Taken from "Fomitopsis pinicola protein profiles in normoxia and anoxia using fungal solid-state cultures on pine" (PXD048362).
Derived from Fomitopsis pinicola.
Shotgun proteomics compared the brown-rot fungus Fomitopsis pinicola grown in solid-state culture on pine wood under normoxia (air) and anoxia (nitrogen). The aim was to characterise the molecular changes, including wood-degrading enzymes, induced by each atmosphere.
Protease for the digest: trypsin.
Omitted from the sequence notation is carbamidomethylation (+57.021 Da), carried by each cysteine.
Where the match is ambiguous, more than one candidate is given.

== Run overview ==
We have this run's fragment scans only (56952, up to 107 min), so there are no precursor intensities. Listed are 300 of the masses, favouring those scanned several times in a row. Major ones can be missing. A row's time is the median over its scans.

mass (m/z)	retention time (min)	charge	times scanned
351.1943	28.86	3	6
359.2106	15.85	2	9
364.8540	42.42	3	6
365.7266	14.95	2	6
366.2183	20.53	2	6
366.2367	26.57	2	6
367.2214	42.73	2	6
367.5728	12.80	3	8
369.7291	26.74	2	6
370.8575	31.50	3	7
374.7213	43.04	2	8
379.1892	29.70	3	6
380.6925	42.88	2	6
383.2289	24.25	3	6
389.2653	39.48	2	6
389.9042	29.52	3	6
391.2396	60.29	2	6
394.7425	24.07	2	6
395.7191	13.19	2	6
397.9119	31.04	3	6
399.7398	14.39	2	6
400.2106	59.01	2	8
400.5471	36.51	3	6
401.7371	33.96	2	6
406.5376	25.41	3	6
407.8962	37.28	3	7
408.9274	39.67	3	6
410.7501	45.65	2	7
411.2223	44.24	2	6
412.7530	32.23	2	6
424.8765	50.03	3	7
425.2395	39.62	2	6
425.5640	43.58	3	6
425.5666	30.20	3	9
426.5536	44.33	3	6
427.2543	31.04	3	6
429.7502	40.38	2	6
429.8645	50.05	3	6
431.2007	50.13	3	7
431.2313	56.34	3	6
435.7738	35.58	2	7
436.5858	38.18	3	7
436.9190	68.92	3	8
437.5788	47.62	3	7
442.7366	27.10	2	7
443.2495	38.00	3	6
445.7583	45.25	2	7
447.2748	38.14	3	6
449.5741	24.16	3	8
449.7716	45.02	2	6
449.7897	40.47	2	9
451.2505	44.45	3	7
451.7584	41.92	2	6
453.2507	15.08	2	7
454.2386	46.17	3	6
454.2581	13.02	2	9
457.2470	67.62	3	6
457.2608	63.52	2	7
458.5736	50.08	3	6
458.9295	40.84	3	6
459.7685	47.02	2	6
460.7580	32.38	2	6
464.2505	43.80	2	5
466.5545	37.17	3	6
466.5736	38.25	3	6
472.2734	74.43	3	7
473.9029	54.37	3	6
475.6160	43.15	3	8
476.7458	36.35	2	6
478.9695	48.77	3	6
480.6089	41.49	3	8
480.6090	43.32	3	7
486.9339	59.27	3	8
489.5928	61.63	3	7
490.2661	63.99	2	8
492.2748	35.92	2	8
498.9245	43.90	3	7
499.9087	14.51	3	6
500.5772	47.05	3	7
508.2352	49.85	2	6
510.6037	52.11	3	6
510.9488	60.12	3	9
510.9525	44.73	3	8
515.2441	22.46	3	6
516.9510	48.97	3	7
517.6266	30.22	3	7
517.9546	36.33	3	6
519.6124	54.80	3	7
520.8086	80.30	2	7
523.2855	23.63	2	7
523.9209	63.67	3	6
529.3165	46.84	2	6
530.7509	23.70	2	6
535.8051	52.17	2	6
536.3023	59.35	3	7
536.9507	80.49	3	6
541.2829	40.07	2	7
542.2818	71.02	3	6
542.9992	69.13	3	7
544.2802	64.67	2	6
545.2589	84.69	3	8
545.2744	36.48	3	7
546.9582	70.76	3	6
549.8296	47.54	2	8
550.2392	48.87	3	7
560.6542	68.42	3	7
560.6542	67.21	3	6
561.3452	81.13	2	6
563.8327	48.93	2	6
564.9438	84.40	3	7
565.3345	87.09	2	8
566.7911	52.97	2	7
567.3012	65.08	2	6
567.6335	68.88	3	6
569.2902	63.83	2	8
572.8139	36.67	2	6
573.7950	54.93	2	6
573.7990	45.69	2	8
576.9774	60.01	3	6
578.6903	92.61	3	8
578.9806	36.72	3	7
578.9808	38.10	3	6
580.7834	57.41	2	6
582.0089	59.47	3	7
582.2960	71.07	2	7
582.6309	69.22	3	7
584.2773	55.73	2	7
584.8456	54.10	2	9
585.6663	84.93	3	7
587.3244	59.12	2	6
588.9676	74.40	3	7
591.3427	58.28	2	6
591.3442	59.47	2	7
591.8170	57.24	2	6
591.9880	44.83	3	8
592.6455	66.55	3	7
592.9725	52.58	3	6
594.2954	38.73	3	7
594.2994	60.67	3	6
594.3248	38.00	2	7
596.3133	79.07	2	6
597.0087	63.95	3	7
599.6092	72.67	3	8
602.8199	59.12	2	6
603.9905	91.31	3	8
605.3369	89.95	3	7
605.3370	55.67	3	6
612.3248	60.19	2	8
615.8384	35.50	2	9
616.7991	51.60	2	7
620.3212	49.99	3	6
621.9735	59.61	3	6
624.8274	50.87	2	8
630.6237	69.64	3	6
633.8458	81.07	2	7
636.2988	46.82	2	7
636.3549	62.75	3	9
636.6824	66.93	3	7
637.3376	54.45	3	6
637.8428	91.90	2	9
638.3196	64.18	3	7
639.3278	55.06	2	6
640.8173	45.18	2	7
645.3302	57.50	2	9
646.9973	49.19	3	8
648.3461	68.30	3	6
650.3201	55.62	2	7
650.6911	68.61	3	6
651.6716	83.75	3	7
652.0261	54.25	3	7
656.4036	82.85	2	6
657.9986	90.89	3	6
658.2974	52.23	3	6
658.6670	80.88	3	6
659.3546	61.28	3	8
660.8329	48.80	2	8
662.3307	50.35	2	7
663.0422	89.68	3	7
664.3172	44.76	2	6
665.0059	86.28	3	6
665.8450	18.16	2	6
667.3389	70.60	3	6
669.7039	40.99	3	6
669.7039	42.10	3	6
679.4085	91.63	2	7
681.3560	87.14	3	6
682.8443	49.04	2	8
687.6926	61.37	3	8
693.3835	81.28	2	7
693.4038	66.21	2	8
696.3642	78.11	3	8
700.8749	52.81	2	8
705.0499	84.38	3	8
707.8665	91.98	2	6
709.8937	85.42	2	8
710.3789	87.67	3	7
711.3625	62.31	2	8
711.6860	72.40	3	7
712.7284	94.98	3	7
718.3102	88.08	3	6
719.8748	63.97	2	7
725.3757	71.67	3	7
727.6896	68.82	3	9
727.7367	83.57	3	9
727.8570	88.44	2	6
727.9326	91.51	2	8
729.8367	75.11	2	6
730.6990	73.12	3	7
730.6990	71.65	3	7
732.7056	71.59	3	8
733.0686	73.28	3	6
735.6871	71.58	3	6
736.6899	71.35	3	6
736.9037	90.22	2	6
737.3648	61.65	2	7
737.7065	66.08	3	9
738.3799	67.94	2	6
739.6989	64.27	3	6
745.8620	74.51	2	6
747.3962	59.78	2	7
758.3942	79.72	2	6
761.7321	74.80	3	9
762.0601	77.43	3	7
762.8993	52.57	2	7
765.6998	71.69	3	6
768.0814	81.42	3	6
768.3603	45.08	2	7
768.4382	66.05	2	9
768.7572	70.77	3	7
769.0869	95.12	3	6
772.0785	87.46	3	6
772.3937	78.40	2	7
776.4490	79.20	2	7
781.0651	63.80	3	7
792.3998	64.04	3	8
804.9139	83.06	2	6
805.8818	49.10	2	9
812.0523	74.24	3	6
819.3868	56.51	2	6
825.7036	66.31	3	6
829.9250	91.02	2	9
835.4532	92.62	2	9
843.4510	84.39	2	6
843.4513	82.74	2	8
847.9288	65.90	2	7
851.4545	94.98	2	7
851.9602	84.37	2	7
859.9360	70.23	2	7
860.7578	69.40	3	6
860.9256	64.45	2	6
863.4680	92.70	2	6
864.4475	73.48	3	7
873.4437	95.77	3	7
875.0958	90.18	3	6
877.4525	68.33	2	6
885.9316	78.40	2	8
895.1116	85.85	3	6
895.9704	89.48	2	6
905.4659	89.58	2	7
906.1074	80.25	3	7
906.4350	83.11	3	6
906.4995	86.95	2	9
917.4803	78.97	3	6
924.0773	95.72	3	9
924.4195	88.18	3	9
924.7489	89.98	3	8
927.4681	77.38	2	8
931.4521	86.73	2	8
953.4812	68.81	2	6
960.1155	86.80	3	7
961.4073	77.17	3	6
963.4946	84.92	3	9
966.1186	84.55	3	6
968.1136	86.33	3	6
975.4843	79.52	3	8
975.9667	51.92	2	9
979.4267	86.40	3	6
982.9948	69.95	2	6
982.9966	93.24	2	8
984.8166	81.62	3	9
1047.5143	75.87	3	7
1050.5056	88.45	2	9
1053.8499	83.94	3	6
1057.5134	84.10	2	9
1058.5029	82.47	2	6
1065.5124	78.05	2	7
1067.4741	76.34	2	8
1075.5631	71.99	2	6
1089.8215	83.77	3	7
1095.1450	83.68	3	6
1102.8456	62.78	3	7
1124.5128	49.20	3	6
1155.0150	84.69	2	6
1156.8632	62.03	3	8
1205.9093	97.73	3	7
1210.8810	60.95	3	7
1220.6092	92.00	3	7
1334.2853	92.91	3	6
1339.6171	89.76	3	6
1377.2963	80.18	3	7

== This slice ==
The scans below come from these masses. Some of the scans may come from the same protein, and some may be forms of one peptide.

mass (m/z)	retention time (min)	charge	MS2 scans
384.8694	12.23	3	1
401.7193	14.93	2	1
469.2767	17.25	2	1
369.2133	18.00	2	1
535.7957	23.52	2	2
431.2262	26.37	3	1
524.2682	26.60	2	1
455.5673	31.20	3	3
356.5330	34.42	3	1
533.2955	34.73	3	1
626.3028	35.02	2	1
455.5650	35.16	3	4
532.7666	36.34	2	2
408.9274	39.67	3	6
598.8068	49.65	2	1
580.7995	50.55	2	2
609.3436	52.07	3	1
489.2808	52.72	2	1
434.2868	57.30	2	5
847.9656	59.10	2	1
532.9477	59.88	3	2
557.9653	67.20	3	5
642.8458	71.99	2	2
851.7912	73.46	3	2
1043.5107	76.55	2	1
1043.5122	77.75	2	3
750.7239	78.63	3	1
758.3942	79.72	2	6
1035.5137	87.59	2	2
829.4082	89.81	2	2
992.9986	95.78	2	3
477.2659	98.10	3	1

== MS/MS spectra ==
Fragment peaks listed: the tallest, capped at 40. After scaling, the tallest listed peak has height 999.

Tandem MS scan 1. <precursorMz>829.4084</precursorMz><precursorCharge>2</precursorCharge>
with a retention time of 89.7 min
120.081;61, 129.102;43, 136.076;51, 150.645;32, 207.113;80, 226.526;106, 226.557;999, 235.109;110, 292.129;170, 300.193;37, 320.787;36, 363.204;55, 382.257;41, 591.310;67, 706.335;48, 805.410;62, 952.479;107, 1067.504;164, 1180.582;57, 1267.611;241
Top candidate: SFGVSIDFVDSELSR (99%)
Explained peaks:
120.081;61 imm(F), 129.102;43 none, 136.076;51 none, 150.645;32 none, 207.113;80 a2, 226.526;106 none, 226.557;999 none, 235.109;110 b2, 292.129;170 b3, 300.193;37 internal VSI, 320.787;36 none, 363.204;55 none, 382.257;41 none, 591.310;67 b6, 706.335;48 b7, 805.410;62 y7, 952.479;107 b9, 1067.504;164 b10, 1180.582;57 y10, 1267.611;241 y11

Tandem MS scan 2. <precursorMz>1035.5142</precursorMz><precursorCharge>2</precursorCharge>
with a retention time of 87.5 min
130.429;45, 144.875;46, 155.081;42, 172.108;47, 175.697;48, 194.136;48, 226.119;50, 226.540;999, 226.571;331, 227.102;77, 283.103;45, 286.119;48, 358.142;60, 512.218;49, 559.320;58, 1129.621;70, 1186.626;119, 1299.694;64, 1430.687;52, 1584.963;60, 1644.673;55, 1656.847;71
Top candidate: GAPGMPEMLGPTGALMGAGLGGK (90%)
Explained peaks:
130.429;45 none, 144.875;46 none, 155.081;42 none, 172.108;47 none, 175.697;48 none, 194.136;48 none, 226.119;50 b3, 226.540;999 none, 226.571;331 none, 227.102;77 none, 283.103;45 none, 286.119;48 none, 358.142;60 none, 512.218;49 none, 559.320;58 y7, 1129.621;70 none, 1186.626;119 y14, 1299.694;64 none, 1430.687;52 none, 1584.963;60 none, 1644.673;55 none, 1656.847;71 y18

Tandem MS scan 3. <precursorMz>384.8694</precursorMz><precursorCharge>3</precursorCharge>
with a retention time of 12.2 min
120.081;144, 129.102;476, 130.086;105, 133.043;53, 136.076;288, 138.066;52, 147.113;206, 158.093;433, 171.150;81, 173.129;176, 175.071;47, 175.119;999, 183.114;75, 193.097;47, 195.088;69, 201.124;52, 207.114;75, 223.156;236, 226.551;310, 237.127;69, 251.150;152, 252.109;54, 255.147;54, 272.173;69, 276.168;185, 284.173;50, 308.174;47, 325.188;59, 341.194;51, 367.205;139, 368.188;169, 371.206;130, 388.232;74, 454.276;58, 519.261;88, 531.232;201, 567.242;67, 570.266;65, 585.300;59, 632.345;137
Top candidate: unidentified

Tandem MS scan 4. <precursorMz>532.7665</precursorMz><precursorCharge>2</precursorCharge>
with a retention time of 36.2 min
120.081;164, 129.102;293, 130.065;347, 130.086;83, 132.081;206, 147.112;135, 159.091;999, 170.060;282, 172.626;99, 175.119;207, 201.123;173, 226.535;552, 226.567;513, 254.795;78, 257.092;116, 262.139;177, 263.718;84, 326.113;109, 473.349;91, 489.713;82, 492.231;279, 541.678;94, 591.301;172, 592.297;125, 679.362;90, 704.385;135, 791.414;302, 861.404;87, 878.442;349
Top candidate: WSSIVTEDK (99%)
Explained peaks:
120.081;164 none, 129.102;293 y1-H2O, 130.065;347 none, 130.086;83 y1-NH3, 132.081;206 none, 147.112;135 y1, 159.091;999 imm(W), 170.060;282 none, 172.626;99 none, 175.119;207 none, 201.123;173 internal SI, 226.535;552 none, 226.567;513 none, 254.795;78 none, 257.092;116 none, 262.139;177 y2, 263.718;84 none, 326.113;109 none, 473.349;91 none, 489.713;82 none, 492.231;279 y4, 541.678;94 none, 591.301;172 y5, 592.297;125 none, 679.362;90 none, 704.385;135 y6, 791.414;302 y7, 861.404;87 y8-NH3, 878.442;349 y8

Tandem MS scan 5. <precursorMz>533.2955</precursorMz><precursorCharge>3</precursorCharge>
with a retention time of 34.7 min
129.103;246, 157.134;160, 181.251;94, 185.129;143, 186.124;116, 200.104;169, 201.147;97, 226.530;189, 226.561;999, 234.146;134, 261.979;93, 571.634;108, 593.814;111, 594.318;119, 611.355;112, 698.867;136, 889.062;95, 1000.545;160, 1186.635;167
Top candidate: IAQVWDDEKLRPK (90%)
Explained peaks:
129.103;246 y1-H2O, 157.134;160 a2, 181.251;94 none, 185.129;143 b2, 186.124;116 none, 200.104;169 none, 201.147;97 none, 226.530;189 none, 226.561;999 none, 234.146;134 none, 261.979;93 none, 571.634;108 none, 593.814;111 y9(2+), 594.318;119 y9(2+) iso1, 611.355;112 none, 698.867;136 y11-NH3(2+), 889.062;95 none, 1000.545;160 y8, 1186.635;167 y9

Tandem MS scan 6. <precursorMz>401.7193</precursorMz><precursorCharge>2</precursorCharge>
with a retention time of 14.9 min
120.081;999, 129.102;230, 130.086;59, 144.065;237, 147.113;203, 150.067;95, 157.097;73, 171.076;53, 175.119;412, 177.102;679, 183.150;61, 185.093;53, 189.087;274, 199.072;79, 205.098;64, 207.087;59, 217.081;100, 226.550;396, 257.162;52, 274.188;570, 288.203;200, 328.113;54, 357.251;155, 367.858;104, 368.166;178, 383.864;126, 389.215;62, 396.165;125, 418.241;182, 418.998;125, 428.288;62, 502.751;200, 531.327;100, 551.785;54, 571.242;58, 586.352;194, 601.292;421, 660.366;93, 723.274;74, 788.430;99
Top candidate: DTSAAPIK (98%)
Explained peaks:
120.081;999 none, 129.102;230 y1-H2O, 130.086;59 y1-NH3, 144.065;237 none, 147.113;203 y1, 150.067;95 none, 157.097;73 none, 171.076;53 none, 175.119;412 none, 177.102;679 none, 183.150;61 none, 185.093;53 none, 189.087;274 a2, 199.072;79 b2-H2O, 205.098;64 none, 207.087;59 none, 217.081;100 b2, 226.550;396 none, 257.162;52 none, 274.188;570 none, 288.203;200 none, 328.113;54 none, 357.251;155 y3, 367.858;104 none, 368.166;178 none, 383.864;126 none, 389.215;62 none, 396.165;125 none, 418.241;182 none, 418.998;125 none, 428.288;62 y4, 502.751;200 none, 531.327;100 none, 551.785;54 none, 571.242;58 none, 586.352;194 y6, 601.292;421 none, 660.366;93 none, 723.274;74 none, 788.430;99 none
Further peaks fit a co-eluting peptide: VPSEQEIKDR [z=3] - 175.119 = y1, 418.241 = y3, 531.327 = y4, 660.366 = y5, 788.430 = y6

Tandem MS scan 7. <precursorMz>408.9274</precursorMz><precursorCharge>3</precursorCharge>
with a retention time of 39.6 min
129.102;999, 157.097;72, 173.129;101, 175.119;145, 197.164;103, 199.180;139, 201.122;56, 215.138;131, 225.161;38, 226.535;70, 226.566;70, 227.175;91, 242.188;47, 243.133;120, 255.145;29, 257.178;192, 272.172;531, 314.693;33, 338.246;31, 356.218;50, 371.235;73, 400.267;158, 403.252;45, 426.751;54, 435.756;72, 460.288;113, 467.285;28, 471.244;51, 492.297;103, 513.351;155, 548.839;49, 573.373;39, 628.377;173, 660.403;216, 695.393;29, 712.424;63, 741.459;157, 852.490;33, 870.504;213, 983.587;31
Top candidate: KLLELDLKPR (99%)
Explained peaks:
129.102;999 none, 157.097;72 none, 173.129;101 none, 175.119;145 y1, 197.164;103 none, 199.180;139 internal LL-CO, 201.122;56 none, 215.138;131 internal LE-CO, 225.161;38 b2-NH3, 226.535;70 none, 226.566;70 none, 227.175;91 internal LL, 242.188;47 b2, 243.133;120 internal LE, 255.145;29 y2-NH3, 257.178;192 y4(2+), 272.172;531 y2, 314.693;33 y5(2+), 338.246;31 b3-NH3, 356.218;50 internal LLE, 371.235;73 y6(2+), 400.267;158 y3, 403.252;45 parent-NH3(3+), 426.751;54 y7-H2O(2+), 435.756;72 y7(2+), 460.288;113 none, 467.285;28 b4-NH3, 471.244;51 internal LELD, 492.297;103 y8(2+), 513.351;155 y4, 548.839;49 y9(2+), 573.373;39 none, 628.377;173 y5, 660.403;216 none, 695.393;29 b6-NH3, 712.424;63 b6, 741.459;157 y6, 852.490;33 y7-H2O, 870.504;213 y7, 983.587;31 y8

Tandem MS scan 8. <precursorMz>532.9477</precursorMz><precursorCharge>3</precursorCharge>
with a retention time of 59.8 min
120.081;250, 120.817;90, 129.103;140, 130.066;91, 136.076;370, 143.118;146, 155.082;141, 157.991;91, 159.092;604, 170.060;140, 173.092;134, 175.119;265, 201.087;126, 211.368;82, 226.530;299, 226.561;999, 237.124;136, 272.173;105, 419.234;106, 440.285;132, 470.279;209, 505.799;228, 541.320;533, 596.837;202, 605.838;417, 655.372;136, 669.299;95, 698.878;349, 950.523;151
Top candidate: AEWEAAGPLPRPFR (99%)
Explained peaks:
120.081;250 imm(F), 120.817;90 none, 129.103;140 none, 130.066;91 none, 136.076;370 none, 143.118;146 none, 155.082;141 internal GP, 157.991;91 none, 159.092;604 imm(W), 170.060;140 none, 173.092;134 a2, 175.119;265 y1, 201.087;126 b2, 211.368;82 none, 226.530;299 none, 226.561;999 none, 237.124;136 none, 272.173;105 none, 419.234;106 none, 440.285;132 none, 470.279;209 y8(2+), 505.799;228 y9(2+), 541.320;533 y10(2+), 596.837;202 y11-H2O(2+), 605.838;417 y11(2+), 655.372;136 y5-NH3, 669.299;95 none, 698.878;349 y12(2+), 950.523;151 none

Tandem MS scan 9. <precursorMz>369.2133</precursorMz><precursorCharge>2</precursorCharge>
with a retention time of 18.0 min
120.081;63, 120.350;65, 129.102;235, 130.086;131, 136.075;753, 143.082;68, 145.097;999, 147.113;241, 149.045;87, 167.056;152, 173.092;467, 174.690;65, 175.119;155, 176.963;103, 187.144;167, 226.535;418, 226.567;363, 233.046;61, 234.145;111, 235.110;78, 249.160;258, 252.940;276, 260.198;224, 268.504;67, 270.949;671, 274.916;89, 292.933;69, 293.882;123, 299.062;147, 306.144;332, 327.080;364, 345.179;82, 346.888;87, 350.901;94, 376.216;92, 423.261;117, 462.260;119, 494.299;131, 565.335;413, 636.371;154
Top candidate: TAAAYIK (99%)
Explained peaks:
120.081;63 none, 120.350;65 none, 129.102;235 y1-H2O, 130.086;131 y1-NH3, 136.075;753 imm(Y), 143.082;68 internal AA, 145.097;999 a2, 147.113;241 y1, 149.045;87 none, 167.056;152 none, 173.092;467 b2, 174.690;65 none, 175.119;155 none, 176.963;103 none, 187.144;167 none, 226.535;418 none, 226.567;363 none, 233.046;61 none, 234.145;111 none, 235.110;78 internal AY, 249.160;258 none, 252.940;276 none, 260.198;224 y2, 268.504;67 none, 270.949;671 none, 274.916;89 none, 292.933;69 none, 293.882;123 none, 299.062;147 none, 306.144;332 internal AAY, 327.080;364 none, 345.179;82 none, 346.888;87 none, 350.901;94 none, 376.216;92 none, 423.261;117 y3, 462.260;119 none, 494.299;131 y4, 565.335;413 y5, 636.371;154 y6

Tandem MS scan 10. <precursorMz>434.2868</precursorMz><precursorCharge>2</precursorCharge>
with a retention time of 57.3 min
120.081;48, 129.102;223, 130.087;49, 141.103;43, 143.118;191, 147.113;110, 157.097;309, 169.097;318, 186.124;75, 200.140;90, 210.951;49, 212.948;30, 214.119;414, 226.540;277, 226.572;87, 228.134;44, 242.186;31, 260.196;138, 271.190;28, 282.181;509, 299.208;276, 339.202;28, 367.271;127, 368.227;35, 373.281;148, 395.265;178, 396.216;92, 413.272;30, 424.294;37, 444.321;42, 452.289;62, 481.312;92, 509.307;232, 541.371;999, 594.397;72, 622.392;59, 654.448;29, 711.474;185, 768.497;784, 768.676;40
Top candidate: VGGIPALLK (99%)
Explained peaks:
120.081;48 none, 129.102;223 a2, 130.087;49 y1-NH3, 141.103;43 internal PA-CO, 143.118;191 none, 147.113;110 y1, 157.097;309 b2, 169.097;318 internal PA, 186.124;75 a3, 200.140;90 none, 210.951;49 none, 212.948;30 none, 214.119;414 b3, 226.540;277 none, 226.572;87 none, 228.134;44 internal GGI, 242.186;31 y2-H2O, 260.196;138 y2, 271.190;28 y5(2+), 282.181;509 internal IPA, 299.208;276 none, 339.202;28 internal GIPA, 367.271;127 none, 368.227;35 none, 373.281;148 y3, 395.265;178 internal IPAL, 396.216;92 none, 413.272;30 none, 424.294;37 none, 444.321;42 y4, 452.289;62 none, 481.312;92 none, 509.307;232 none, 541.371;999 y5, 594.397;72 none, 622.392;59 none, 654.448;29 none, 711.474;185 y7, 768.497;784 y8, 768.676;40 none

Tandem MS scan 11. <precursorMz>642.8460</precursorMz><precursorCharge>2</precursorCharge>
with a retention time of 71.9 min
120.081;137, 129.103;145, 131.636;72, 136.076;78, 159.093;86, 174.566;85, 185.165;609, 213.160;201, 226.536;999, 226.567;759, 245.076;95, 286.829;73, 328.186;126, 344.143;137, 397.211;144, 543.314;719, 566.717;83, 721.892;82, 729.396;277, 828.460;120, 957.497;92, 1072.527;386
Top candidate: VLDEVWPGLEK (99%)
Explained peaks:
120.081;137 none, 129.103;145 y1-H2O, 131.636;72 none, 136.076;78 none, 159.093;86 imm(W), 174.566;85 none, 185.165;609 a2, 213.160;201 b2, 226.536;999 none, 226.567;759 none, 245.076;95 internal DE, 286.829;73 none, 328.186;126 b3, 344.143;137 internal DEV, 397.211;144 none, 543.314;719 y5, 566.717;83 none, 721.892;82 none, 729.396;277 y6, 828.460;120 y7, 957.497;92 y8, 1072.527;386 y9

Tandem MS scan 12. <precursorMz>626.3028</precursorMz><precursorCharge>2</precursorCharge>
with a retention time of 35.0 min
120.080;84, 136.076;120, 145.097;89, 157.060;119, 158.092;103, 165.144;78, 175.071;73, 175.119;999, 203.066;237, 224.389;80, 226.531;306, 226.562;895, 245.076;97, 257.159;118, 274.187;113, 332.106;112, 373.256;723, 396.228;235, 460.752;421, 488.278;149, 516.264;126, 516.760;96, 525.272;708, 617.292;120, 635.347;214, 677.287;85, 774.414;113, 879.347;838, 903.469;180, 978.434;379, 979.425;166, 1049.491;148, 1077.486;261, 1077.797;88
Top candidate: SDEERFDVVR (99%)
Explained peaks:
120.080;84 imm(F), 136.076;120 none, 145.097;89 none, 157.060;119 none, 158.092;103 y1-NH3, 165.144;78 none, 175.071;73 a2, 175.119;999 y1, 203.066;237 b2, 224.389;80 none, 226.531;306 none, 226.562;895 none, 245.076;97 internal DE, 257.159;118 y2-NH3, 274.187;113 y2, 332.106;112 b3, 373.256;723 y3, 396.228;235 y6(2+), 460.752;421 y7(2+), 488.278;149 y4, 516.264;126 y8-H2O(2+), 516.760;96 y8-NH3(2+), 525.272;708 y8(2+), 617.292;120 parent-H2O(2+), 635.347;214 y5, 677.287;85 none, 774.414;113 y6-NH3, 879.347;838 b7, 903.469;180 y7-NH3, 978.434;379 none, 979.425;166 none, 1049.491;148 a9, 1077.486;261 b9, 1077.797;88 none

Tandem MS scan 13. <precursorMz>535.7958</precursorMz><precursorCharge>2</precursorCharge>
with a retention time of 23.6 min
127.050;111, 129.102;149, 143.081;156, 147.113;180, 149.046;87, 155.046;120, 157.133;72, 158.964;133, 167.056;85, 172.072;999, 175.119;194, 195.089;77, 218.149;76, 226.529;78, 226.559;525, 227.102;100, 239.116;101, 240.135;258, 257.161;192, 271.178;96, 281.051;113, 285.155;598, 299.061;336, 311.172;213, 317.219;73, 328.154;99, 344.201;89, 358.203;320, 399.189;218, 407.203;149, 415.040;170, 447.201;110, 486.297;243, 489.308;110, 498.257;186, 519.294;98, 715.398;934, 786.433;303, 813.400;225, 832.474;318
Top candidate: GNLAPETAVAK (99%)
Explained peaks:
127.050;111 none, 129.102;149 y1-H2O, 143.081;156 none, 147.113;180 y1, 149.046;87 none, 155.046;120 b2-NH3, 157.133;72 none, 158.964;133 none, 167.056;85 none, 172.072;999 b2, 175.119;194 none, 195.089;77 none, 218.149;76 y2, 226.529;78 none, 226.559;525 none, 227.102;100 internal PE, 239.116;101 none, 240.135;258 none, 257.161;192 a3, 271.178;96 none, 281.051;113 none, 285.155;598 b3, 299.061;336 none, 311.172;213 none, 317.219;73 y3, 328.154;99 none, 344.201;89 none, 358.203;320 y7(2+), 399.189;218 internal APET, 407.203;149 none, 415.040;170 none, 447.201;110 none, 486.297;243 none, 489.308;110 y5, 498.257;186 internal PETAV, 519.294;98 none, 715.398;934 y7, 786.433;303 y8, 813.400;225 none, 832.474;318 none

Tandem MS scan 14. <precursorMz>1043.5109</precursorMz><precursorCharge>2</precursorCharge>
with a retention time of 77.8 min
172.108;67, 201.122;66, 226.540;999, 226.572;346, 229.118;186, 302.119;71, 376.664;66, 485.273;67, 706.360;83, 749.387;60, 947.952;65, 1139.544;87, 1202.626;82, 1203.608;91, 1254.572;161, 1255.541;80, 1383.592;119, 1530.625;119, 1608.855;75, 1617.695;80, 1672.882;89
Top candidate: GAPGMPEMLGPTGALM(ox)GAGLGGK (60%)
Explained peaks:
172.108;67 none, 201.122;66 none, 226.540;999 none, 226.572;346 none, 229.118;186 none, 302.119;71 none, 376.664;66 none, 485.273;67 y6-NH3, 706.360;83 y8, 749.387;60 none, 947.952;65 none, 1139.544;87 b12, 1202.626;82 y14, 1203.608;91 none, 1254.572;161 none, 1255.541;80 none, 1383.592;119 none, 1530.625;119 none, 1608.855;75 none, 1617.695;80 none, 1672.882;89 none

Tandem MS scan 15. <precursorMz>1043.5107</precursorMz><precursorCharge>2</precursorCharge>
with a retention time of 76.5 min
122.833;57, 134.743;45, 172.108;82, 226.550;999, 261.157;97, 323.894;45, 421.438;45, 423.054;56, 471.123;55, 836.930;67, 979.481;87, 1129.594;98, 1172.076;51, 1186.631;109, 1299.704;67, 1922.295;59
Top candidate: GAPGMPEM(ox)LGPTGALMGAGLGGK (75%); or GAPGM(ox)PEMLGPTGALMGAGLGGK (10%)
Explained peaks for the leading candidate:
122.833;57 none, 134.743;45 none, 172.108;82 none, 226.550;999 none, 261.157;97 y3, 323.894;45 none, 421.438;45 none, 423.054;56 none, 471.123;55 none, 836.930;67 y18(2+), 979.481;87 y21(2+), 1129.594;98 y13, 1172.076;51 none, 1186.631;109 y14, 1299.704;67 y15, 1922.295;59 none

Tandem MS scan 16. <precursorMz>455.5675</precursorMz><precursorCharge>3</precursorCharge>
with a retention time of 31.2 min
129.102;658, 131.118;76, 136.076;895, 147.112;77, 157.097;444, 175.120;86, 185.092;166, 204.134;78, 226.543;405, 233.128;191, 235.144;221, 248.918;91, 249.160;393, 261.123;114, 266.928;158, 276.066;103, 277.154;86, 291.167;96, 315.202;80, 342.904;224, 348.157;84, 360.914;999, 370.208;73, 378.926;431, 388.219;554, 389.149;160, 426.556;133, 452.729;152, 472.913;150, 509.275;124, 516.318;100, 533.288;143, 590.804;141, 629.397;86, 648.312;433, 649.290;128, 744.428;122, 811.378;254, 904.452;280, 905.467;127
Top candidate: SPYLCDLKPSGK (99%)
Explained peaks:
129.102;658 y1-H2O, 131.118;76 none, 136.076;895 imm(Y), 147.112;77 y1, 157.097;444 a2, 175.120;86 none, 185.092;166 b2, 204.134;78 y2, 226.543;405 none, 233.128;191 none, 235.144;221 none, 248.918;91 none, 249.160;393 none, 261.123;114 none, 266.928;158 none, 276.066;103 none, 277.154;86 none, 291.167;96 y3, 315.202;80 y6(2+), 342.904;224 none, 348.157;84 b3, 360.914;999 none, 370.208;73 y4-H2O, 378.926;431 none, 388.219;554 y4, 389.149;160 internal LCD, 426.556;133 y11(3+), 452.729;152 y8(2+), 472.913;150 none, 509.275;124 y9(2+), 516.318;100 y5, 533.288;143 none, 590.804;141 y10(2+), 629.397;86 y6, 648.312;433 none, 649.290;128 none, 744.428;122 y7, 811.378;254 none, 904.452;280 y8, 905.467;127 none

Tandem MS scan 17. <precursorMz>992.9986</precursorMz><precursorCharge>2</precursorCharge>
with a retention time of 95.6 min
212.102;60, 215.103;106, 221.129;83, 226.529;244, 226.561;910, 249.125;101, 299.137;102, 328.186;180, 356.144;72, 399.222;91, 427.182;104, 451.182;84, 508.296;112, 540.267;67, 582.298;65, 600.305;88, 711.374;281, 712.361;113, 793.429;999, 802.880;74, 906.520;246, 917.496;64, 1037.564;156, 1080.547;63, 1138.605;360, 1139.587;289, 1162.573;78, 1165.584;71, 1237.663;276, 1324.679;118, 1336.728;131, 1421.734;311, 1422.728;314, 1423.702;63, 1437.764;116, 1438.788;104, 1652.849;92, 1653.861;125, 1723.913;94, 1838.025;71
Top candidate: TFDSLPPFYSALEAGEIK (90%)
Explained peaks:
212.102;60 none, 215.103;106 none, 221.129;83 a2, 226.529;244 none, 226.561;910 none, 249.125;101 b2, 299.137;102 none, 328.186;180 none, 356.144;72 none, 399.222;91 none, 427.182;104 none, 451.182;84 b4, 508.296;112 none, 540.267;67 none, 582.298;65 none, 600.305;88 none, 711.374;281 y13(2+), 712.361;113 none, 793.429;999 none, 802.880;74 none, 906.520;246 none, 917.496;64 y9, 1037.564;156 none, 1080.547;63 y10, 1138.605;360 none, 1139.587;289 none, 1162.573;78 none, 1165.584;71 none, 1237.663;276 none, 1324.679;118 y12, 1336.728;131 none, 1421.734;311 y13, 1422.728;314 y13 iso1, 1423.702;63 none, 1437.764;116 none, 1438.788;104 none, 1652.849;92 none, 1653.861;125 none, 1723.913;94 none, 1838.025;71 none
Further peaks fit a co-eluting peptide: VDIANSPEEALLASQTVVTMLPSTPHVR [z=3] - 215.103 = b2, 328.186 = b3, 399.222 = b4, 508.296 = y4, 793.429 = y7, 906.520 = y8, 1037.564 = y9, 1138.605 = y10, 1723.913 = y16

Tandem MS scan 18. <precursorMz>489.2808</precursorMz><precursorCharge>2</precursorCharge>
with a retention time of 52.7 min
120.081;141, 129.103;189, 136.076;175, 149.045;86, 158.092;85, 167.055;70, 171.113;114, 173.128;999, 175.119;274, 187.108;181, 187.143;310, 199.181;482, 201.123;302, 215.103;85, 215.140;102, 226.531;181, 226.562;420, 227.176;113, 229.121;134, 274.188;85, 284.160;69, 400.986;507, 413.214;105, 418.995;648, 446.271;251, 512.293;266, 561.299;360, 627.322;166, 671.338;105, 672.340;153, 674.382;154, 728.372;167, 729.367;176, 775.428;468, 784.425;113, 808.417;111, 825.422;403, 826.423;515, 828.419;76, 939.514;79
Top candidate: SLTLDSLAR selected as M+2 (99%)
Explained peaks:
120.081;141 none, 129.103;189 none, 136.076;175 none, 149.045;86 none, 158.092;85 y1-NH3, 167.055;70 none, 171.113;114 none, 173.128;999 a2, 175.119;274 y1, 187.108;181 none, 187.143;310 none, 199.181;482 none, 201.123;302 b2, 215.103;85 none, 215.140;102 none, 226.531;181 none, 226.562;420 none, 227.176;113 none, 229.121;134 none, 274.188;85 none, 284.160;69 b3-H2O, 400.986;507 none, 413.214;105 none, 418.995;648 none, 446.271;251 y4, 512.293;266 none, 561.299;360 y5, 627.322;166 none, 671.338;105 none, 672.340;153 none, 674.382;154 y6, 728.372;167 none, 729.367;176 none, 775.428;468 y7, 784.425;113 none, 808.417;111 none, 825.422;403 none, 826.423;515 none, 828.419;76 none, 939.514;79 none

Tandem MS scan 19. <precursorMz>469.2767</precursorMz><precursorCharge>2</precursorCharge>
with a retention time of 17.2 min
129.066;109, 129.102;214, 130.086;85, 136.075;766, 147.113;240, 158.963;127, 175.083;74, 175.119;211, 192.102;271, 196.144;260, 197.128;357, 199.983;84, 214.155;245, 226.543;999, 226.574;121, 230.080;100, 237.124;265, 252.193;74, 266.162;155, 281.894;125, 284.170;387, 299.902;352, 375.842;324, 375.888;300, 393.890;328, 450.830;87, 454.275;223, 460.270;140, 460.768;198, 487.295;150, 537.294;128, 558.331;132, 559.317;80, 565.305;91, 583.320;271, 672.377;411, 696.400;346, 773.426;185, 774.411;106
Top candidate: QIIEAVHK (99%)
Explained peaks:
129.066;109 none, 129.102;214 y1-H2O, 130.086;85 y1-NH3, 136.075;766 none, 147.113;240 y1, 158.963;127 none, 175.083;74 none, 175.119;211 none, 192.102;271 none, 196.144;260 none, 197.128;357 none, 199.983;84 none, 214.155;245 a2, 226.543;999 none, 226.574;121 none, 230.080;100 none, 237.124;265 none, 252.193;74 none, 266.162;155 y2-H2O, 281.894;125 none, 284.170;387 y2, 299.902;352 none, 375.842;324 none, 375.888;300 none, 393.890;328 none, 450.830;87 none, 454.275;223 y4, 460.270;140 parent-H2O(2+), 460.768;198 parent-NH3(2+), 487.295;150 none, 537.294;128 b5-H2O, 558.331;132 none, 559.317;80 none, 565.305;91 y5-H2O, 583.320;271 y5, 672.377;411 none, 696.400;346 y6, 773.426;185 b7-H2O, 774.411;106 b7-NH3

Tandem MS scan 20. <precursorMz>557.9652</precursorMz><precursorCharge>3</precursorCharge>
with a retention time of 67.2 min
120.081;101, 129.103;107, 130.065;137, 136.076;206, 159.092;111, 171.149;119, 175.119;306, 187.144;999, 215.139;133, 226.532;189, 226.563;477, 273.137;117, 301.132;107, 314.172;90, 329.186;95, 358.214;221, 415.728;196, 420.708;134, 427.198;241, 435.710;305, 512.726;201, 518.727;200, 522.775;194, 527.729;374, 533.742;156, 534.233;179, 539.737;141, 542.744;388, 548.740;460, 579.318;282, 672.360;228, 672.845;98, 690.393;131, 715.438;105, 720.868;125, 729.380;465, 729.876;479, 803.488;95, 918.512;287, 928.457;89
Top candidate: TINWLVDDAEIARR (99%)
Explained peaks:
120.081;101 none, 129.103;107 none, 130.065;137 none, 136.076;206 none, 159.092;111 imm(W), 171.149;119 none, 175.119;306 y1, 187.144;999 a2, 215.139;133 b2, 226.532;189 none, 226.563;477 none, 273.137;117 none, 301.132;107 none, 314.172;90 internal AEI, 329.186;95 b3, 358.214;221 y6(2+), 415.728;196 y7(2+), 420.708;134 none, 427.198;241 none, 435.710;305 none, 512.726;201 none, 518.727;200 none, 522.775;194 y9(2+), 527.729;374 none, 533.742;156 none, 534.233;179 none, 539.737;141 none, 542.744;388 none, 548.740;460 none, 579.318;282 y10(2+), 672.360;228 y11(2+), 672.845;98 none, 690.393;131 none, 715.438;105 none, 720.868;125 y12-NH3(2+), 729.380;465 y12(2+), 729.876;479 y12(2+) iso1, 803.488;95 none, 918.512;287 none, 928.457;89 y8-NH3

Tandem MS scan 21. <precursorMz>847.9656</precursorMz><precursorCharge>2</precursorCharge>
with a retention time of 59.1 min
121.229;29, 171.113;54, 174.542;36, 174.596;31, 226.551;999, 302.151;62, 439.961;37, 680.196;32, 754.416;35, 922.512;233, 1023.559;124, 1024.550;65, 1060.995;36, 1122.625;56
Top candidate: AVTPGFVTPAPGSPQLR (90%)
Explained peaks:
121.229;29 none, 171.113;54 b2, 174.542;36 none, 174.596;31 none, 226.551;999 none, 302.151;62 internal PGF, 439.961;37 none, 680.196;32 none, 754.416;35 y7, 922.512;233 y9, 1023.559;124 y10, 1024.550;65 none, 1060.995;36 none, 1122.625;56 y11

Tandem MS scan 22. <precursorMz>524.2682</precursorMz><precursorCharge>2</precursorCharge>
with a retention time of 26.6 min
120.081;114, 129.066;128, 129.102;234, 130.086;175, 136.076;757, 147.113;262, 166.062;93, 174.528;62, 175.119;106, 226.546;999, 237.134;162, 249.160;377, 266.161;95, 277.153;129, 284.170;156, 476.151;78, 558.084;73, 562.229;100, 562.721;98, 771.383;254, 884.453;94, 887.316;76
Top candidate: YLMENLHK (99%)
Explained peaks:
120.081;114 none, 129.066;128 none, 129.102;234 y1-H2O, 130.086;175 y1-NH3, 136.076;757 imm(Y), 147.113;262 y1, 166.062;93 none, 174.528;62 none, 175.119;106 none, 226.546;999 none, 237.134;162 none, 249.160;377 a2, 266.161;95 y2-H2O, 277.153;129 b2, 284.170;156 y2, 476.151;78 none, 558.084;73 none, 562.229;100 none, 562.721;98 none, 771.383;254 y6, 884.453;94 y7, 887.316;76 none

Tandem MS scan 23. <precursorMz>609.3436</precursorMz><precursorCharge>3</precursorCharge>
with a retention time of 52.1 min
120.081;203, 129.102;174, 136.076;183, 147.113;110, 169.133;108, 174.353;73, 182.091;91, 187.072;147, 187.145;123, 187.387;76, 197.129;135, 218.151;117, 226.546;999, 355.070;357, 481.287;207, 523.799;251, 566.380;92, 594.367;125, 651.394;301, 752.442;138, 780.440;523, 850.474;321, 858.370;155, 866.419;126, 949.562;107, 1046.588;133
Top candidate: RVPAGLGEPVFDKLEAK (90%)
Explained peaks:
120.081;203 b2-NH3(2+), 129.102;174 y1-H2O, 136.076;183 none, 147.113;110 y1, 169.133;108 internal VP-CO, 174.353;73 none, 182.091;91 none, 187.072;147 internal GE, 187.145;123 none, 187.387;76 none, 197.129;135 internal VP, 218.151;117 y2, 226.546;999 none, 355.070;357 none, 481.287;207 b5, 523.799;251 y9(2+), 566.380;92 a6, 594.367;125 b6, 651.394;301 b7, 752.442;138 a8, 780.440;523 b8, 850.474;321 y7, 858.370;155 none, 866.419;126 none, 949.562;107 none, 1046.588;133 y9

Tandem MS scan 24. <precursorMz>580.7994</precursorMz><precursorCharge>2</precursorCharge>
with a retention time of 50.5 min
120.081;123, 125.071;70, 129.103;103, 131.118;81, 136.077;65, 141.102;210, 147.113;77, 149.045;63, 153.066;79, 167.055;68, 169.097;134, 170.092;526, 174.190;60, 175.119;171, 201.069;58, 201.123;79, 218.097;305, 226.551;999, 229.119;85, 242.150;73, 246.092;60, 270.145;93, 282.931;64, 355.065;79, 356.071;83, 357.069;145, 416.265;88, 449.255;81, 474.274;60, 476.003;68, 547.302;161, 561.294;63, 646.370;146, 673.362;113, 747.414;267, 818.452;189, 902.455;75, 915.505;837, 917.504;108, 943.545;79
Top candidate: NMPATVMAAVR (99%)
Explained peaks:
120.081;123 none, 125.071;70 none, 129.103;103 none, 131.118;81 none, 136.077;65 none, 141.102;210 none, 147.113;77 none, 149.045;63 none, 153.066;79 none, 167.055;68 none, 169.097;134 none, 170.092;526 none, 174.190;60 none, 175.119;171 y1, 201.069;58 none, 201.123;79 none, 218.097;305 a2, 226.551;999 none, 229.119;85 none, 242.150;73 internal AAV, 246.092;60 b2, 270.145;93 internal PAT, 282.931;64 none, 355.065;79 none, 356.071;83 none, 357.069;145 none, 416.265;88 y4, 449.255;81 y9-H2O(2+), 474.274;60 none, 476.003;68 none, 547.302;161 y5, 561.294;63 none, 646.370;146 y6, 673.362;113 none, 747.414;267 y7, 818.452;189 y8, 902.455;75 none, 915.505;837 y9, 917.504;108 none, 943.545;79 none

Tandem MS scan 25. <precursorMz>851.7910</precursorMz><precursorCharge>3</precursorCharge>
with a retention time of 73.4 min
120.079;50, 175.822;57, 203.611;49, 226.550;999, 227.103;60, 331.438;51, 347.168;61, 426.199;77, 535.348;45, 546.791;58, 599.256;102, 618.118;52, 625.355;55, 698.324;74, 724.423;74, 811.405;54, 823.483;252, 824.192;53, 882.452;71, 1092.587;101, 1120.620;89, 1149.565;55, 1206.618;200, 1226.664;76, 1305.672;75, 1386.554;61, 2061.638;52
Top candidate: GFIIGHVVPEAQVGGPIALVHDGDR (99%)
Explained peaks:
120.079;50 imm(F), 175.822;57 none, 203.611;49 none, 226.550;999 none, 227.103;60 internal PE, 331.438;51 none, 347.168;61 y3, 426.199;77 internal PEAQ, 535.348;45 none, 546.791;58 y10(2+), 599.256;102 y5, 618.118;52 none, 625.355;55 b6, 698.324;74 y6, 724.423;74 b7, 811.405;54 y7, 823.483;252 b8, 824.192;53 none, 882.452;71 y8, 1092.587;101 y10, 1120.620;89 b11, 1149.565;55 none, 1206.618;200 y12, 1226.664;76 none, 1305.672;75 y13, 1386.554;61 none, 2061.638;52 none

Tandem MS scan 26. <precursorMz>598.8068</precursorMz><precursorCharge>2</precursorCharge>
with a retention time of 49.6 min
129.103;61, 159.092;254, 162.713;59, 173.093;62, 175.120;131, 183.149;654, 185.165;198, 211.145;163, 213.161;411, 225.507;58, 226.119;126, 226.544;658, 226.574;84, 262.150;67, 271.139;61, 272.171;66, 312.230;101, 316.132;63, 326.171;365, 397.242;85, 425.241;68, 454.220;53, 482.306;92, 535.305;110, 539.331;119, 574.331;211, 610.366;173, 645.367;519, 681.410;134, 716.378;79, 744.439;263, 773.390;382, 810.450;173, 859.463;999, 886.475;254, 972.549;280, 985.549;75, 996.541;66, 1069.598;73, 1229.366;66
Top candidate: AEWEAAGPLPR (99%)
Explained peaks:
129.103;61 none, 159.092;254 imm(W), 162.713;59 none, 173.093;62 a2, 175.120;131 y1, 183.149;654 none, 185.165;198 none, 211.145;163 none, 213.161;411 none, 225.507;58 none, 226.119;126 none, 226.544;658 none, 226.574;84 none, 262.150;67 none, 271.139;61 none, 272.171;66 y2, 312.230;101 none, 316.132;63 none, 326.171;365 none, 397.242;85 none, 425.241;68 none, 454.220;53 none, 482.306;92 y4, 535.305;110 none, 539.331;119 y5, 574.331;211 none, 610.366;173 y6, 645.367;519 none, 681.410;134 y7, 716.378;79 none, 744.439;263 none, 773.390;382 none, 810.450;173 y8, 859.463;999 none, 886.475;254 none, 972.549;280 none, 985.549;75 none, 996.541;66 y9, 1069.598;73 none, 1229.366;66 none

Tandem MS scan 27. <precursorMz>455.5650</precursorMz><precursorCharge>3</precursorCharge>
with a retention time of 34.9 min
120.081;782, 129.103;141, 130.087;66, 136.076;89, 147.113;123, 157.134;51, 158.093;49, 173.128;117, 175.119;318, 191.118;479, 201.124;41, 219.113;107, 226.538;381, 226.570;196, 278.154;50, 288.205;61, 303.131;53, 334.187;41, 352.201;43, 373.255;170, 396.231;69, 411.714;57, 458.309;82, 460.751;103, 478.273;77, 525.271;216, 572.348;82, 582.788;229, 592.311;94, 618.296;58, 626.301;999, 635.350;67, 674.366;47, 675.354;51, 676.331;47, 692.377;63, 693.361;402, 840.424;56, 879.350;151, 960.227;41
Relative to scan 12, the neutral mass is about 113.08 Da heavier. Shared peaks include that scan's y1, y3, y5, y6(2+), y7(2+) and y8(2+).
Top candidate: ISDEERFDVVR (99%)
Explained peaks:
120.081;782 imm(F), 129.103;141 none, 130.087;66 none, 136.076;89 none, 147.113;123 none, 157.134;51 none, 158.093;49 y1-NH3, 173.128;117 a2, 175.119;318 y1, 191.118;479 none, 201.124;41 b2, 219.113;107 none, 226.538;381 none, 226.570;196 none, 278.154;50 none, 288.205;61 none, 303.131;53 none, 334.187;41 none, 352.201;43 none, 373.255;170 y3, 396.231;69 y6(2+), 411.714;57 none, 458.309;82 none, 460.751;103 y7(2+), 478.273;77 none, 525.271;216 y8(2+), 572.348;82 none, 582.788;229 y9(2+), 592.311;94 none, 618.296;58 none, 626.301;999 y10(2+), 635.350;67 y5, 674.366;47 none, 675.354;51 none, 676.331;47 none, 692.377;63 none, 693.361;402 none, 840.424;56 none, 879.350;151 none, 960.227;41 none

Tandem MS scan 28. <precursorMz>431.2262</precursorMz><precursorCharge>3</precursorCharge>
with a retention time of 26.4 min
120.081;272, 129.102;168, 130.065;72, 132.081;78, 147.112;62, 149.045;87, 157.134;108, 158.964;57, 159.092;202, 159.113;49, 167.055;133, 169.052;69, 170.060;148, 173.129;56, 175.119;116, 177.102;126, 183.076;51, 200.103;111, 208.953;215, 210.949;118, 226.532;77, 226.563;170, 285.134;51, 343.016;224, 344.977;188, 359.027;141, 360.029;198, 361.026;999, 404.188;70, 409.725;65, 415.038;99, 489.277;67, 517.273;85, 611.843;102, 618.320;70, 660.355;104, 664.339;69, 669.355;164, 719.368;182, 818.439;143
Relative to scan 4, this peptide measures about 227.14 Da heavier. Moved by the same mass: scan 4's y2 to 489.277 (y4 here), y4 to 719.368 (y6 here), y5 to 818.439 (y7 here).
Top candidate: WSSIVTEDKAR (99%)
Explained peaks:
120.081;272 none, 129.102;168 none, 130.065;72 none, 132.081;78 none, 147.112;62 none, 149.045;87 none, 157.134;108 none, 158.964;57 none, 159.092;202 imm(W), 159.113;49 none, 167.055;133 none, 169.052;69 none, 170.060;148 none, 173.129;56 none, 175.119;116 y1, 177.102;126 none, 183.076;51 none, 200.103;111 none, 208.953;215 none, 210.949;118 none, 226.532;77 none, 226.563;170 none, 285.134;51 none, 343.016;224 none, 344.977;188 none, 359.027;141 none, 360.029;198 none, 361.026;999 none, 404.188;70 none, 409.725;65 y7(2+), 415.038;99 none, 489.277;67 y4, 517.273;85 none, 611.843;102 none, 618.320;70 y5, 660.355;104 none, 664.339;69 none, 669.355;164 none, 719.368;182 y6, 818.439;143 y7

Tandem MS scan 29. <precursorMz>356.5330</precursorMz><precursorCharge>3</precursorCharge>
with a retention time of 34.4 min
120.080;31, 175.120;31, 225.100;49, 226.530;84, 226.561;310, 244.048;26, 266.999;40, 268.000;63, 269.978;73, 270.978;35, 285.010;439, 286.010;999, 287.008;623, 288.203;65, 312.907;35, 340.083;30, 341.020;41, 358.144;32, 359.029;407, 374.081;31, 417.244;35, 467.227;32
Top candidate: SHLELAELR (65%); or SHLEIAELR (25%)
Explained peaks for the leading candidate:
120.080;31 none, 175.120;31 y1, 225.100;49 b2, 226.530;84 none, 226.561;310 none, 244.048;26 none, 266.999;40 none, 268.000;63 none, 269.978;73 none, 270.978;35 none, 285.010;439 none, 286.010;999 none, 287.008;623 none, 288.203;65 y2, 312.907;35 none, 340.083;30 none, 341.020;41 none, 358.144;32 none, 359.029;407 none, 374.081;31 none, 417.244;35 y3, 467.227;32 b4

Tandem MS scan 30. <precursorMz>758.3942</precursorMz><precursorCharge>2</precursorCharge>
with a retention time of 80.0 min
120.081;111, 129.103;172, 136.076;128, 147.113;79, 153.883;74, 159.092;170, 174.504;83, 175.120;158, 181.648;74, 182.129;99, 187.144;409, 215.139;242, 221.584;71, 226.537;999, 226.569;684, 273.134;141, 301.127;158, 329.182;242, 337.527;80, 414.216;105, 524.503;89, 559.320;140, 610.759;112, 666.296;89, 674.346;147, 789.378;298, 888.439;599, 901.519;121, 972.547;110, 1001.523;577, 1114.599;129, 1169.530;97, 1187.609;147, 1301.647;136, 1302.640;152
Compared with scan 20, the neutral mass is about 156.10 Da lighter. Recurring here: that scan's b2, b3 and y1.
Top candidate: TINWLVDDAEIAR (99%)
Explained peaks:
120.081;111 none, 129.103;172 none, 136.076;128 none, 147.113;79 none, 153.883;74 none, 159.092;170 imm(W), 174.504;83 none, 175.120;158 y1, 181.648;74 none, 182.129;99 none, 187.144;409 a2, 215.139;242 b2, 221.584;71 none, 226.537;999 none, 226.569;684 none, 273.134;141 internal NW-CO, 301.127;158 internal NW, 329.182;242 b3, 337.527;80 none, 414.216;105 internal INW, 524.503;89 none, 559.320;140 y5, 610.759;112 none, 666.296;89 none, 674.346;147 y6, 789.378;298 y7, 888.439;599 y8, 901.519;121 none, 972.547;110 none, 1001.523;577 y9, 1114.599;129 none, 1169.530;97 none, 1187.609;147 y10, 1301.647;136 y11, 1302.640;152 y11 iso1

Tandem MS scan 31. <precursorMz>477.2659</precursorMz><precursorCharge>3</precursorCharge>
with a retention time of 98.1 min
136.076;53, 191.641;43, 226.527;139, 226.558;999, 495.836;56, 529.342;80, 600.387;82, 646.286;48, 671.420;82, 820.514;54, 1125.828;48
Top candidate: DSMAAIGLAAAVLAR (90%)
Explained peaks:
136.076;53 none, 191.641;43 none, 226.527;139 none, 226.558;999 none, 495.836;56 none, 529.342;80 y5, 600.387;82 y6, 646.286;48 b7, 671.420;82 y7, 820.514;54 none, 1125.828;48 none

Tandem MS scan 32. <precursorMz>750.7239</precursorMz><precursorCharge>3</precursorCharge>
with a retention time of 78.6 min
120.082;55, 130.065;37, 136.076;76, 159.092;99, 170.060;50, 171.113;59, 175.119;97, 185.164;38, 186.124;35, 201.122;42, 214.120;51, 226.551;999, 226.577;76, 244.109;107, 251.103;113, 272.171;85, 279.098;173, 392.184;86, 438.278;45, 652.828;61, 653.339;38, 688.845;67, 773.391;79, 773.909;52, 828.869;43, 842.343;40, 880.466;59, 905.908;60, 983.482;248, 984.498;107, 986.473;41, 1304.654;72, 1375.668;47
Top candidate: DYLVTIGIAPSHPSTGFGYVR (90%)
Explained peaks:
120.082;55 imm(F), 130.065;37 none, 136.076;76 imm(Y), 159.092;99 none, 170.060;50 none, 171.113;59 none, 175.119;97 y1, 185.164;38 none, 186.124;35 none, 201.122;42 none, 214.120;51 none, 226.551;999 none, 226.577;76 none, 244.109;107 none, 251.103;113 a2, 272.171;85 none, 279.098;173 b2, 392.184;86 b3, 438.278;45 none, 652.828;61 y12(2+), 653.339;38 none, 688.845;67 none, 773.391;79 y15(2+), 773.909;52 none, 828.869;43 none, 842.343;40 none, 880.466;59 y17(2+), 905.908;60 none, 983.482;248 y9, 984.498;107 none, 986.473;41 none, 1304.654;72 y12, 1375.668;47 y13

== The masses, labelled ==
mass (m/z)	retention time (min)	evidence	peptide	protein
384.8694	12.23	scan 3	no label	-
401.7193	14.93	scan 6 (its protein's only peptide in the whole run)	DTSAAPIK	Uncharacterized protein (S8ERL5) (rests on one peptide)
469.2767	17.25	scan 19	QIIEAVHK	Uncharacterized protein (S8DSR7)
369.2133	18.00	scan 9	TAAAYIK	Uncharacterized protein (S8DSR7)
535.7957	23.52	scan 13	GNLAPETAVAK	dihydroxy-acid dehydratase (S8EMA7)
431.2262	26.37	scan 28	WSSIVTEDKAR	dihydroxy-acid dehydratase (S8EMA7)
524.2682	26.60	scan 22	YLMENLHK	dihydroxy-acid dehydratase (S8EMA7)
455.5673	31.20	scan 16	SPYLCDLKPSGK	dihydroxy-acid dehydratase (S8EMA7)
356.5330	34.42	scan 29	SHLELAELR (I or L uncertain)	Uncharacterized protein (S8DSR7)
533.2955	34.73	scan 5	IAQVWDDEKLRPK	Uncharacterized protein (S8DSR7)
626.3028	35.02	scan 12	SDEERFDVVR	dihydroxy-acid dehydratase (S8EMA7)
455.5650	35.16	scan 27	ISDEERFDVVR	dihydroxy-acid dehydratase (S8EMA7)
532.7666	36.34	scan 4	WSSIVTEDK	dihydroxy-acid dehydratase (S8EMA7)
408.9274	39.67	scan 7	KLLELDLKPR	dihydroxy-acid dehydratase (S8EMA7)
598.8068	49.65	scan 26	AEWEAAGPLPR	dihydroxy-acid dehydratase (S8EMA7)
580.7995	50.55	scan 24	NMPATVMAAVR	dihydroxy-acid dehydratase (S8EMA7)
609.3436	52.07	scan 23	RVPAGLGEPVFDKLEAK	Chorismate synthase (S8F8U7)
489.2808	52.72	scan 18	SLTLDSLAR selected as M+2	PCI domain-containing protein (S8E6C6)
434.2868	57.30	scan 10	VGGIPALLK	dihydroxy-acid dehydratase (S8EMA7)
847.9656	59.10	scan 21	AVTPGFVTPAPGSPQLR	Uncharacterized protein (S8DSR7)
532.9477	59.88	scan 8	AEWEAAGPLPRPFR	dihydroxy-acid dehydratase (S8EMA7)
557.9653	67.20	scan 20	TINWLVDDAEIARR	dihydroxy-acid dehydratase (S8EMA7)
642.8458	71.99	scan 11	VLDEVWPGLEK	Uncharacterized protein (S8DSR7)
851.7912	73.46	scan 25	GFIIGHVVPEAQVGGPIALVHDGDR	dihydroxy-acid dehydratase (S8EMA7)
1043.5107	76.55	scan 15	GAPGMPEM(ox)LGPTGALMGAGLGGK (site uncertain)	dihydroxy-acid dehydratase (S8EMA7)
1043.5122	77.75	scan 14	GAPGMPEMLGPTGALM(ox)GAGLGGK (uncertain)	dihydroxy-acid dehydratase (S8EMA7), if the peptide is right
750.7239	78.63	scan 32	DYLVTIGIAPSHPSTGFGYVR	Uncharacterized protein (S8DSR7)
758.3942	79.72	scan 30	TINWLVDDAEIAR	dihydroxy-acid dehydratase (S8EMA7)
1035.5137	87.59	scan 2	GAPGMPEMLGPTGALMGAGLGGK	dihydroxy-acid dehydratase (S8EMA7)
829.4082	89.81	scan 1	SFGVSIDFVDSELSR	PCI domain-containing protein (S8E6C6)
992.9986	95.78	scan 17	TFDSLPPFYSALEAGEIK	dihydroxy-acid dehydratase (S8EMA7)
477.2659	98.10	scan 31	DSMAAIGLAAAVLAR	Uncharacterized protein (S8DSR7)

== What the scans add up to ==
- Scans 1 and 18: 2 peptides of PCI domain-containing protein (FOMPIDRAFT_1125247, S8E6C6, Fomitopsis schrenkii). These scans cover residues 310-333 of its 385 residues.
- Scans 2, 4, 7, 8, 10, 12, 13, 15, 16, 17, 20, 22, 24, 25, 26, 27, 28 and 30: 17 peptides of dihydroxy-acid dehydratase (FOMPIDRAFT_1021759, S8EMA7, Fomitopsis schrenkii). These scans cover residues 27-37, 147-157, 207-217, 272-281, 332-360, 417-427, 442-459, 473-495, 510-534, 543-556 and 558-571 of its 594 residues. Scan 14 may belong here too.
- Scans 5, 9, 11, 19, 21, 29, 31 and 32: 8 peptides of Uncharacterized protein (FOMPIDRAFT_1032485, S8DSR7, Fomitopsis schrenkii). These scans cover residues 18-34, 63-79, 208-222, 258-278, 305-311 and 347-370 of its 487 residues.